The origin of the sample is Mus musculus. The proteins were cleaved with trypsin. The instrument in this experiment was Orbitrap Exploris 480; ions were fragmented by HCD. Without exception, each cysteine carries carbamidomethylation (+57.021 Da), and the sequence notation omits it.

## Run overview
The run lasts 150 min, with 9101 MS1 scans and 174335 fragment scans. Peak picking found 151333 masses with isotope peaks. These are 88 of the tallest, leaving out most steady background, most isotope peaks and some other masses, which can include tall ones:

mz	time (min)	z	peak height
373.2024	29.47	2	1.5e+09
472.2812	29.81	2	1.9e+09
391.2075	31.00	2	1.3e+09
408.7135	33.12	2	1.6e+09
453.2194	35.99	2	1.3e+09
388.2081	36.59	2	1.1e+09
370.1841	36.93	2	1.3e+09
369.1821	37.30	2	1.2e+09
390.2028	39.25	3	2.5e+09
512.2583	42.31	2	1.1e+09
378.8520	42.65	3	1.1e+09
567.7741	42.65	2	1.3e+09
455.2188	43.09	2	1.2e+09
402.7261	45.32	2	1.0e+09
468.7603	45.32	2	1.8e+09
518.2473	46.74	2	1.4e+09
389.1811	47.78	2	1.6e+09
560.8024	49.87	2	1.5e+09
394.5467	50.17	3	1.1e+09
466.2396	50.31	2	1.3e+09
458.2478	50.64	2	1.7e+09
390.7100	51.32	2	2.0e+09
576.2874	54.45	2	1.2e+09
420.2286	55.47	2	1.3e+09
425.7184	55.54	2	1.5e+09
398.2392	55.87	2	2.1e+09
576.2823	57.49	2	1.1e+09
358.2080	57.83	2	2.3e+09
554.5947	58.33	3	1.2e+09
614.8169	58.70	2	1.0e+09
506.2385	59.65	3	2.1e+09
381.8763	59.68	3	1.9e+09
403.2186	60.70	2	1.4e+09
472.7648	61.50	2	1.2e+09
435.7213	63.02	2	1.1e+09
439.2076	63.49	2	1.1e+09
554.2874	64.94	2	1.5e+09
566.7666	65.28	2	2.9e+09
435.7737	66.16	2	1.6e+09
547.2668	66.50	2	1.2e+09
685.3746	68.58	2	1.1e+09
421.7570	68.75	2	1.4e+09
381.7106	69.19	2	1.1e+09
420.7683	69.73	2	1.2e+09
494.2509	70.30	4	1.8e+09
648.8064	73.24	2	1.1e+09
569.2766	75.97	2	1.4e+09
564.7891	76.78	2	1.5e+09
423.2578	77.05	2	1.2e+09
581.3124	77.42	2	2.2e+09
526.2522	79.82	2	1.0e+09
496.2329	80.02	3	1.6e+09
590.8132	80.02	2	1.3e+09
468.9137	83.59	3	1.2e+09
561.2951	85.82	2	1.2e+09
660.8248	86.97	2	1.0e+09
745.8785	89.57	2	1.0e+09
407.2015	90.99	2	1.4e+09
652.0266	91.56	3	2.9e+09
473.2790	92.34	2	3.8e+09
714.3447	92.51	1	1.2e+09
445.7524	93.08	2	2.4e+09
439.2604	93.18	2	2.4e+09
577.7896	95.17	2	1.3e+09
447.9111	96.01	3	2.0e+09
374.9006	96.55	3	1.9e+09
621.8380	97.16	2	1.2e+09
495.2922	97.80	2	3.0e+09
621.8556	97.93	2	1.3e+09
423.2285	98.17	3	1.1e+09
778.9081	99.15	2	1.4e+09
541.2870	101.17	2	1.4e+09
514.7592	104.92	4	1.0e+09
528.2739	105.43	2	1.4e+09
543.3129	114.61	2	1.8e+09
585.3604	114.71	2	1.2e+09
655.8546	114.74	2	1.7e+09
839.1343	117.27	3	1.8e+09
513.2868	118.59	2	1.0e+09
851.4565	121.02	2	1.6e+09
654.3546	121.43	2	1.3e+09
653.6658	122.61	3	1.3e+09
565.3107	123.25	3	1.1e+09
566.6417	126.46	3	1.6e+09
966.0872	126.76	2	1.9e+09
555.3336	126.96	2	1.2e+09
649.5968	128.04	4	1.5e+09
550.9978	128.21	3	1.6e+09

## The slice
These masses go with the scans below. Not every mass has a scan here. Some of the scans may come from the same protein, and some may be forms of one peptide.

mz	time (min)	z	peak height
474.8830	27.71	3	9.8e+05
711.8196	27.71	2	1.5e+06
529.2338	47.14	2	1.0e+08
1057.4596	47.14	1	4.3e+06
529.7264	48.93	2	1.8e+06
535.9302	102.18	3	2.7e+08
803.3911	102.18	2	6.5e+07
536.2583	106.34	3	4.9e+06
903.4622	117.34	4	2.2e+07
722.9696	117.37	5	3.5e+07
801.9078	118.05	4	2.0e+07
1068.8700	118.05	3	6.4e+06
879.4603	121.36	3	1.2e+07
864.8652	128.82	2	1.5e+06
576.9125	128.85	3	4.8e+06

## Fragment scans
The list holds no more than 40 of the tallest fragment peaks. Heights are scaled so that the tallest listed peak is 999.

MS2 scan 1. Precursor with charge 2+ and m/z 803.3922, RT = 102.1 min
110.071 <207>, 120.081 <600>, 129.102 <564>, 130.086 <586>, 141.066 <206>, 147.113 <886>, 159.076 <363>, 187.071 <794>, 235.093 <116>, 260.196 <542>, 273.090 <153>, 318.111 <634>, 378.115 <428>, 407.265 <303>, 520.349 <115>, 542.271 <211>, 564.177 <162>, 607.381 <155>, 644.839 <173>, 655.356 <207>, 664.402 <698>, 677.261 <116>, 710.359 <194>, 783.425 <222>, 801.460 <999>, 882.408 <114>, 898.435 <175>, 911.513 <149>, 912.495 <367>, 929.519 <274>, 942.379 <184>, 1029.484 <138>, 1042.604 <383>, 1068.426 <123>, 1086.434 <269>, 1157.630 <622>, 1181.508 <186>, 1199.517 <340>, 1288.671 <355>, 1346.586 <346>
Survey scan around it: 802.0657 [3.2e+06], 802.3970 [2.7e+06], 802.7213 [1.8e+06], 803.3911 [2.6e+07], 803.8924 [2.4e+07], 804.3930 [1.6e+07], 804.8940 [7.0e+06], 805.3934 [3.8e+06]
Proposed sequence: GEMMDLQHGSLFLK
Confidence: firm
Protein: L-lactate dehydrogenase A chain (Ldha, P06151)
Fragment matches: Imm-H = 110.071; Imm-F = 120.081; y1-H2O+ = 129.102; y1-NH3+ = 130.086; y1+ = 147.113; a2+ = 159.076; b2+ = 187.071; y2+ = 260.196; b3+ = 318.111; int MMD = 378.115; y3+ = 407.265; y4+ = 520.349; b5+ = 564.177; y5+ = 607.381; y11++ = 644.839; y6+ = 664.402; b6+ = 677.261; y12++ = 710.359; y7+ = 801.460; y8-H2O+ = 911.513; y8-NH3+ = 912.495; y8+ = 929.519; b8+ = 942.379; y9+ = 1042.604; b10-H2O+ = 1068.426; b10+ = 1086.434; y10+ = 1157.630; b11-H2O+ = 1181.508; b11+ = 1199.517; y11+ = 1288.671; b12+ = 1346.586

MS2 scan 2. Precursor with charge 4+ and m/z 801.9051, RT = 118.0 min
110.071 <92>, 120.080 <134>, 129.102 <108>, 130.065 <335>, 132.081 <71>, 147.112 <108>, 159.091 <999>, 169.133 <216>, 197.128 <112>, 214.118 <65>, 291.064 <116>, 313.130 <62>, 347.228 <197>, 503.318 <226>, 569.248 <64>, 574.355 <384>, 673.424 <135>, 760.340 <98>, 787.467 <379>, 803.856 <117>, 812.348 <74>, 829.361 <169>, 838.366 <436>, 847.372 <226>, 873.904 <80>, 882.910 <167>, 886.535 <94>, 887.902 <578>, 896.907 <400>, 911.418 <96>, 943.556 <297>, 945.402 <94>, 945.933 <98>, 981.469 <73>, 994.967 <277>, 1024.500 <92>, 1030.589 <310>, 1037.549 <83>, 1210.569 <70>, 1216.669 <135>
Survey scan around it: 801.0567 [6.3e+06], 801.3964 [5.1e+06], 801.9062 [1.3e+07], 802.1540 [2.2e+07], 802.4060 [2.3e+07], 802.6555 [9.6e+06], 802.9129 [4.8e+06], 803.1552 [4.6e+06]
Proposed sequence: ALSCHGWVLGEHGDSSVPVWSGVNVAGVSLK
Confidence: firm
Protein: L-lactate dehydrogenase A chain (Ldha, P06151)
Fragment matches: Imm-H = 110.071; y1-H2O+ = 129.102; y1+ = 147.112; Imm-W = 159.091; int VP-CO = 169.133; int VP = 197.128; int VN = 214.118; y3+ = 347.228; y5+ = 503.318; b5+ = 569.248; y6+ = 574.355; y7+ = 673.424; b14++ = 760.340; y8+ = 787.467; b15++ = 803.856; b7+ = 812.348; b16-H2O++ = 838.366; b16++ = 847.372; y9+ = 886.535; b17-H2O++ = 887.902; b17++ = 896.907; b8+ = 911.418; y10+ = 943.556; b19++ = 994.967; b9+ = 1024.500; y11+ = 1030.589; b11+ = 1210.569; y12+ = 1216.669

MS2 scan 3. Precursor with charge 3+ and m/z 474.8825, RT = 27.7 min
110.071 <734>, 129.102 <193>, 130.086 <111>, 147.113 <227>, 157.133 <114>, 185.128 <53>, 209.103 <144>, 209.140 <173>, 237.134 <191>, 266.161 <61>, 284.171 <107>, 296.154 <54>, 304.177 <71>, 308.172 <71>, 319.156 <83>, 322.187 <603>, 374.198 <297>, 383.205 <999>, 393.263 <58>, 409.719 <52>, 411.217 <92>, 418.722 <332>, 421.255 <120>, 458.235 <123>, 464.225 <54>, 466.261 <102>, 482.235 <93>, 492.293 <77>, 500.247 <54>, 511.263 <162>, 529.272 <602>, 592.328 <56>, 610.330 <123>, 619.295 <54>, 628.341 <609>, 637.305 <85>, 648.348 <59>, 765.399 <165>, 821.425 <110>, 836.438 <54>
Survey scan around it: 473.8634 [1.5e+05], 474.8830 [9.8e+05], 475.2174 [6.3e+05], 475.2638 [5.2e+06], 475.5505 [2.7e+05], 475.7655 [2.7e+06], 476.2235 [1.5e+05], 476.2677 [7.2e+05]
Proposed sequence: DNAGDETQTTDKK
Confidence: good
Protein: Podoplanin (Pdpn, Q62011)
Fragment matches: y1-H2O+ = 129.102; y1-NH3+ = 130.086; y1+ = 147.113; y7++ = 411.217; y5+ = 592.328; y7+ = 821.425

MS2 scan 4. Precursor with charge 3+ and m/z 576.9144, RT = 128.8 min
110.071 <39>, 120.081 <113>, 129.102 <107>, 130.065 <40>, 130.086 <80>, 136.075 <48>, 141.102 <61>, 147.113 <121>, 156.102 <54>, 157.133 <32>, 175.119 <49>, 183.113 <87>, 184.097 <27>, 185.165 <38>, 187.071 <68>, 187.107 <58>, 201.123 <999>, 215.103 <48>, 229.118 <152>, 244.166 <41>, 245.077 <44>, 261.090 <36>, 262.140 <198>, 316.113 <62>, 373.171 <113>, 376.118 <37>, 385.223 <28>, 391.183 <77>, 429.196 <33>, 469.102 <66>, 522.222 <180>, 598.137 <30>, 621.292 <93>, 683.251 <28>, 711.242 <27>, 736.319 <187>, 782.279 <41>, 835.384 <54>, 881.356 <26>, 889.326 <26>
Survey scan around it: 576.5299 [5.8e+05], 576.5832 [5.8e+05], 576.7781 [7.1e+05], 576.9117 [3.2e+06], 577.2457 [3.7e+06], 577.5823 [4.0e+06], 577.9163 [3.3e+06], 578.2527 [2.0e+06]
Proposed sequence: DLADELALVDVMEDK plus an iron(III) ion in place of three protons (+52.911 Da), site not determined
Confidence: good
Protein: L-lactate dehydrogenase A chain (Ldha, P06151)
Fragment matches: y1-H2O+ = 129.102; y1-NH3+ = 130.086; y1+ = 147.113; int VD-CO = 187.107; a2+ = 201.123; int VD = 215.103; b2+ = 229.118; int ED = 245.077; int ME = 261.090; y2+ = 262.140; y3-H2O+ = 373.171; int MED = 376.118; y3+ = 391.183; y4+ = 522.222; y5+ = 621.292; y6+ = 736.319; y7+ = 835.384

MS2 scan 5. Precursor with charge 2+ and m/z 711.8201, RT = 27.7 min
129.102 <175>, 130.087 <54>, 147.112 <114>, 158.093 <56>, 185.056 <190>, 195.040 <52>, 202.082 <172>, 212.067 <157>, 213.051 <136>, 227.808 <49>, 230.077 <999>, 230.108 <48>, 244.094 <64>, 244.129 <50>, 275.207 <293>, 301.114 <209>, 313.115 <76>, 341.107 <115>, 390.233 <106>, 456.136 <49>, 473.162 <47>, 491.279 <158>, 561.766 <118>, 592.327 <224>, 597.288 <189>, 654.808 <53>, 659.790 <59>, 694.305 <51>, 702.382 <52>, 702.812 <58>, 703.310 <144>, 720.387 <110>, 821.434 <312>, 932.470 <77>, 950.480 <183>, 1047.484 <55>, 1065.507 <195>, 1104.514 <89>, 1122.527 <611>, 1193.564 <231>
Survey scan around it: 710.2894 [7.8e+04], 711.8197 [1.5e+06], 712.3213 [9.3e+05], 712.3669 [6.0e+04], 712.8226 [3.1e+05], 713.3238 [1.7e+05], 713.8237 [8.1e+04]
Same neutral mass as scan 3, in a different charge state and at about the same time. Shared peaks include that scan's y1+, y5+ and y7+.
Proposed sequence: DNAGDETQTTDKK
Confidence: firm
Protein: Podoplanin (Pdpn, Q62011)
Fragment matches: y1-H2O+ = 129.102; y1-NH3+ = 130.087; y1+ = 147.112; a2+ = 202.082; b2-H2O+ = 212.067; b2-NH3+ = 213.051; b2+ = 230.077; int AGD = 244.094; int DK = 244.129; y2+ = 275.207; b3+ = 301.114; b4-NH3+ = 341.107; y3+ = 390.233; b5-NH3+ = 456.136; b5+ = 473.162; y4+ = 491.279; y10++ = 561.766; y5+ = 592.327; y11++ = 597.288; y6-H2O+ = 702.382; p-H2O++ = 702.812; p-NH3++ = 703.310; y6+ = 720.387; y7+ = 821.434; y8-H2O+ = 932.470; y8+ = 950.480; y9-H2O+ = 1047.484; y9+ = 1065.507; y10-H2O+ = 1104.514; y10+ = 1122.527; y11+ = 1193.564

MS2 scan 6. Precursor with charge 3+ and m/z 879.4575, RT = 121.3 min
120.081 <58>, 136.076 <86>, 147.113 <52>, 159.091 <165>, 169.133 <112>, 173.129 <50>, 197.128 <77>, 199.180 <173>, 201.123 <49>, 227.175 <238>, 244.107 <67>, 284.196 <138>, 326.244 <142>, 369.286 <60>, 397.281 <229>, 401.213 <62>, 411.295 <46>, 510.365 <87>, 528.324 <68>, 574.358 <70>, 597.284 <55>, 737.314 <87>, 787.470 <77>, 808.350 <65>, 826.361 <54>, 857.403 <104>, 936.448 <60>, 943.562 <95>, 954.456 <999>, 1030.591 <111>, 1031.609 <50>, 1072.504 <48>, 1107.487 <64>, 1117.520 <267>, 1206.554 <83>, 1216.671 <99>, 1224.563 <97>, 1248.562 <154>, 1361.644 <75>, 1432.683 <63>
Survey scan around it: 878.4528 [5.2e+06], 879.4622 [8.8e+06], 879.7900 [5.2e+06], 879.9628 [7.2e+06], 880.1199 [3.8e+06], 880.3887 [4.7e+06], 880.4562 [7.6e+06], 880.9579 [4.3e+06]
Against scan 2, this peptide measures about 568.24 Da lighter. Shared peaks include scan 2's y1+, y6+, y8+, y10+, y11+ and y12+. Shifted by that mass: scan 2's b7+ to 244.107 (b2+ here).
Proposed sequence: GWVLGEHGDSSVPVWSGVNVAGVSLK
Confidence: good
Protein: L-lactate dehydrogenase A chain (Ldha, P06151)
Fragment matches: y1+ = 147.113; Imm-W = 159.091; b2+ = 244.107; y6+ = 574.358; y8+ = 787.470; y10+ = 943.562; y11+ = 1030.591; b11-H2O+ = 1107.487; b12-H2O+ = 1206.554; y12+ = 1216.671; b12+ = 1224.563

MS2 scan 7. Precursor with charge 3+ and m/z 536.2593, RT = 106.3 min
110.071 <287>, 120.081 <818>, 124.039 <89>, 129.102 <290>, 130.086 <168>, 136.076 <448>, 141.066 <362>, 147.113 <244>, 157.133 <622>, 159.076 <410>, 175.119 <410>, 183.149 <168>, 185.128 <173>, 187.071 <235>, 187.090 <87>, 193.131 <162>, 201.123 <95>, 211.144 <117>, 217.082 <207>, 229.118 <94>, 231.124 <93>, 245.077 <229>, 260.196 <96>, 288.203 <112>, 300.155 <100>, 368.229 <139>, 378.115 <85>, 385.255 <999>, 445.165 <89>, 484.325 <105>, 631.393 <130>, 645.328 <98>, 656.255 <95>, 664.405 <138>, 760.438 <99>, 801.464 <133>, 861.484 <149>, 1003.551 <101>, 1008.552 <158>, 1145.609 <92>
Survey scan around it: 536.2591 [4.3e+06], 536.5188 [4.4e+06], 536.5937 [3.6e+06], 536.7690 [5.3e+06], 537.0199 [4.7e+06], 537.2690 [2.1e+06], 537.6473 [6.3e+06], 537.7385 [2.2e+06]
Compared with scan 1, the neutral mass is about 0.99 Da heavier. Recurring here: that scan's b2+, y1+, y2+, y6+ and y7+. Shifted by that mass, divided by the ion's charge: scan 1's y11++ to 645.328.
Proposed sequence: GEMMDLQ[+0.9840]HGSLFLK
Confidence: fair
Next best: GEMMDLQHGSLFLK isolated at M+1 (speculative)
Either deamidation, or the instrument picked a heavier isotope.
Protein: L-lactate dehydrogenase A chain (Ldha, P06151)
Fragment matches for the leading candidate: Imm-H = 110.071; Imm-F = 120.081; y1-H2O+ = 129.102; y1-NH3+ = 130.086; y1+ = 147.113; a2+ = 159.076; b2+ = 187.071; y2+ = 260.196; int MMD = 378.115; y11++ = 645.328; y6+ = 664.405; y7+ = 801.464

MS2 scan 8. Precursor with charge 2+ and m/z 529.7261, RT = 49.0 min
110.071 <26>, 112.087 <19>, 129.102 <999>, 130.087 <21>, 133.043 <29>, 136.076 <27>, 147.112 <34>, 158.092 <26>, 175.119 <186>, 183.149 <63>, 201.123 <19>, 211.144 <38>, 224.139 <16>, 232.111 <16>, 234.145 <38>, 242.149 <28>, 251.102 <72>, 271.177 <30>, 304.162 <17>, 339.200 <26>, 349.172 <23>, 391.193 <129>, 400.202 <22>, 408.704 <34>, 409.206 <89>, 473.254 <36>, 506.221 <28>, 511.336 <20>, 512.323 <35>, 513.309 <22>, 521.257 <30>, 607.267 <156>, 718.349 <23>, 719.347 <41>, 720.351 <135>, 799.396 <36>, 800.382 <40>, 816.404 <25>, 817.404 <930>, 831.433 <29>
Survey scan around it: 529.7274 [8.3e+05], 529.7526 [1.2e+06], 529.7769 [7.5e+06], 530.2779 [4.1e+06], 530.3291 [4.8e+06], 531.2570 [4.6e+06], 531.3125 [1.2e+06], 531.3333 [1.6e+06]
Proposed sequence: DYCVTAN[+0.9840]SK
Confidence: fair
Protein: L-lactate dehydrogenase A chain (Ldha, P06151), if the peptide is right
Fragment matches: y1-H2O+ = 129.102; y1-NH3+ = 130.087; Imm-C(cam) = 133.043; Imm-Y = 136.076; y1+ = 147.112; y2+ = 234.145; a2+ = 251.102; y3+ = 349.172; y5+ = 521.257

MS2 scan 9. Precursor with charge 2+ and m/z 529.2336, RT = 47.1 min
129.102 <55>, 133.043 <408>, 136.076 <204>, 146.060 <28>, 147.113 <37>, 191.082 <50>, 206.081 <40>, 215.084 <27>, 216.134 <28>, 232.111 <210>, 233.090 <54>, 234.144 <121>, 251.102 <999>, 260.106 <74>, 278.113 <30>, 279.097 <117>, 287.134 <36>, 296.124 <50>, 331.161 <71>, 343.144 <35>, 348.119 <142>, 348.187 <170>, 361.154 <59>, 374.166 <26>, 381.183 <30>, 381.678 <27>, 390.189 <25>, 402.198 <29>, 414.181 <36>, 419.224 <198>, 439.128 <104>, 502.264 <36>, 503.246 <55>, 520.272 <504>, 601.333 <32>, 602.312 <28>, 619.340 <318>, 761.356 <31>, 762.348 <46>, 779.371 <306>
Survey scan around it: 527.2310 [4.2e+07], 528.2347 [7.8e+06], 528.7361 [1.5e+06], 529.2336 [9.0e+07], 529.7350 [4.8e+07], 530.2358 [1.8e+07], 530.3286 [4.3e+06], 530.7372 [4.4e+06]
Proposed sequence: DYCVTANSK
Confidence: firm
Protein: L-lactate dehydrogenase A chain (Ldha, P06151)
Fragment matches: y1-H2O+ = 129.102; Imm-C(cam) = 133.043; Imm-Y = 136.076; y1+ = 147.113; y2-H2O+ = 216.134; int CV-CO = 232.111; y2+ = 234.144; a2+ = 251.102; int CV = 260.106; b2+ = 279.097; int TAN = 287.134; y3-NH3+ = 331.161; int CVT-H2O = 343.144; y3+ = 348.187; int CVT = 361.154; int TANS = 374.166; y7-H2O++ = 381.183; y7-NH3++ = 381.678; y7++ = 390.189; y4-NH3+ = 402.198; y4+ = 419.224; b3+ = 439.128; y5-H2O+ = 502.264; y5-NH3+ = 503.246; y5+ = 520.272; y6-H2O+ = 601.333; y6-NH3+ = 602.312; y6+ = 619.340; y7-H2O+ = 761.356; y7-NH3+ = 762.348; y7+ = 779.371

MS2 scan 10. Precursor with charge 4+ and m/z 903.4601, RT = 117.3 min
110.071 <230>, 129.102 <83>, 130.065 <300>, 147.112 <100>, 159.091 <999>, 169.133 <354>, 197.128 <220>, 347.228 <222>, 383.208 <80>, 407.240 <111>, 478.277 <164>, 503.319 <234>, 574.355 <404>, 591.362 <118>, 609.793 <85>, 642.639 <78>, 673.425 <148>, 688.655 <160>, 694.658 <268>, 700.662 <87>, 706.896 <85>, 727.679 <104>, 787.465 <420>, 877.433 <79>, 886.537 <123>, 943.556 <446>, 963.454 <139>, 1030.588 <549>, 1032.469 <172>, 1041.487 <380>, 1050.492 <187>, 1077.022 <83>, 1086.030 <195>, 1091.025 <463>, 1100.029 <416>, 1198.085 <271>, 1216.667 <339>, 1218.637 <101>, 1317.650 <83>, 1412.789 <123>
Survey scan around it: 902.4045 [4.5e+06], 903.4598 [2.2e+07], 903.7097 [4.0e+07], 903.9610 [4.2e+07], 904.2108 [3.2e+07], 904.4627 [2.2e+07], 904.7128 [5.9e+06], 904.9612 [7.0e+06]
Against scan 2, this peptide measures about 406.22 Da heavier. Recurring here: scan 2's y5+, y6+, y7+, y8+, y9+, y10+, y11+ and y12+. Moved by the same mass, divided by the ion's charge: scan 2's b8+ to 1317.650 (b12+ here), b14++ to 963.454 (b18++ here), b16++ to 1050.492 (b20++ here), b17++ to 1100.029 (b21++ here), b19++ to 1198.085 (b23++ here).
Proposed sequence: LGVHALSCHGWVLGEHGDSSVPVWSGVNVAGVSLK
Confidence: firm
Protein: L-lactate dehydrogenase A chain (Ldha, P06151)
Fragment matches: Imm-H = 110.071; y1-H2O+ = 129.102; y1+ = 147.112; Imm-W = 159.091; int VP-CO = 169.133; int VP = 197.128; y3+ = 347.228; int PVW = 383.208; b4+ = 407.240; b5+ = 478.277; y5+ = 503.319; y6+ = 574.355; b6+ = 591.362; b11++ = 609.793; b18+++ = 642.639; y7+ = 673.425; b20+++ = 700.662; y14++ = 706.896; y8+ = 787.465; b16++ = 877.433; y9+ = 886.537; y10+ = 943.556; b18++ = 963.454; y11+ = 1030.588; b20-H2O++ = 1041.487; b20++ = 1050.492; b21-H2O++ = 1091.025; b21++ = 1100.029; b23++ = 1198.085; y12+ = 1216.667; b12+ = 1317.650; y14+ = 1412.789

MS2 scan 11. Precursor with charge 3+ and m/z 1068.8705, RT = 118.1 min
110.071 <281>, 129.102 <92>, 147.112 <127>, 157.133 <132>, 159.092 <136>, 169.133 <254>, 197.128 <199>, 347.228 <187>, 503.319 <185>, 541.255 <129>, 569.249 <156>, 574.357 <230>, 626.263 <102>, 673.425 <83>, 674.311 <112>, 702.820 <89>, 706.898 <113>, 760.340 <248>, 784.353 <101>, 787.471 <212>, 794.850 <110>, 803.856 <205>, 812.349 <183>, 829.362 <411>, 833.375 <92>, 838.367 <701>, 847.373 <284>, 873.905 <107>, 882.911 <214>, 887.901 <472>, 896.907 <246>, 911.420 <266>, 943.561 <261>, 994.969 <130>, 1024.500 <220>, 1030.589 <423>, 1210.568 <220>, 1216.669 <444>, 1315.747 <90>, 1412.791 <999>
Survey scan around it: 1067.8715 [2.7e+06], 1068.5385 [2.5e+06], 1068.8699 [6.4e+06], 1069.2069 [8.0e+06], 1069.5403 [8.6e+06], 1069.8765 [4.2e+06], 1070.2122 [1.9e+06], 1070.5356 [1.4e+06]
Same neutral mass as scan 2, at another charge and at about the same time. Recurring here: scan 2's y3+, y5+, y6+, y7+, y8+, y10+, y11+ and y12+.
Proposed sequence: ALSCHGWVLGEHGDSSVPVWSGVNVAGVSLK
Confidence: firm
Protein: L-lactate dehydrogenase A chain (Ldha, P06151)
Fragment matches: Imm-H = 110.071; y1-H2O+ = 129.102; y1+ = 147.112; a2+ = 157.133; Imm-W = 159.092; int VP-CO = 169.133; int VP = 197.128; y3+ = 347.228; y5+ = 503.319; a5+ = 541.255; b5+ = 569.249; y6+ = 574.357; y7+ = 673.425; b12++ = 674.311; b13++ = 702.820; y14++ = 706.898; b14++ = 760.340; a7+ = 784.353; y8+ = 787.471; b15-H2O++ = 794.850; b15++ = 803.856; b7+ = 812.349; b16-H2O++ = 838.367; b16++ = 847.373; b17-H2O++ = 887.901; b17++ = 896.907; b8+ = 911.420; y10+ = 943.561; b19++ = 994.969; b9+ = 1024.500; y11+ = 1030.589; b11+ = 1210.568; y12+ = 1216.669; y13+ = 1315.747; y14+ = 1412.791

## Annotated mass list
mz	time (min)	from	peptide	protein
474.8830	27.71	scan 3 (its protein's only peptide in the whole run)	DNAGDETQTTDKK	Pdpn (rests on one peptide)
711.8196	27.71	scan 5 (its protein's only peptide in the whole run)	DNAGDETQTTDKK	Pdpn (rests on one peptide)
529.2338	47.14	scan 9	DYCVTANSK	Ldha
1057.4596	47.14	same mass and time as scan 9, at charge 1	DYCVTANSK	Ldha
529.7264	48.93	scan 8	DYCVTAN[+0.9840]SK (uncertain)	Ldha, if the peptide is right
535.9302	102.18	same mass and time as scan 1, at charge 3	GEMMDLQHGSLFLK	Ldha
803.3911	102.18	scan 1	GEMMDLQHGSLFLK	Ldha
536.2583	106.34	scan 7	GEMMDLQ[+0.9840]HGSLFLK (uncertain)	Ldha
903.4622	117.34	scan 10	LGVHALSCHGWVLGEHGDSSVPVWSGVNVAGVSLK	Ldha
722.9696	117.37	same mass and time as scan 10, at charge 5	LGVHALSCHGWVLGEHGDSSVPVWSGVNVAGVSLK	Ldha
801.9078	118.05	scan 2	ALSCHGWVLGEHGDSSVPVWSGVNVAGVSLK	Ldha
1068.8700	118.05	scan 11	ALSCHGWVLGEHGDSSVPVWSGVNVAGVSLK	Ldha
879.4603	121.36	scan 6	GWVLGEHGDSSVPVWSGVNVAGVSLK	Ldha
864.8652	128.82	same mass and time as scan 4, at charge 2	DLADELALVDVMEDK, carrying an iron(III) ion in place of three protons (+52.911 Da) at an undetermined site	Ldha
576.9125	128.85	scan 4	DLADELALVDVMEDK with an iron(III) ion in place of three protons (+52.911 Da); the site is not settled	Ldha

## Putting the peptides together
- Scans 1, 2, 4, 6, 7, 9, 10 and 11: 6 peptides of L-lactate dehydrogenase A chain (Ldha, P06151). These scans cover residues 43-57, 60-73, 82-90 and 178-212 of its 332 residues. Scan 8 may belong here too.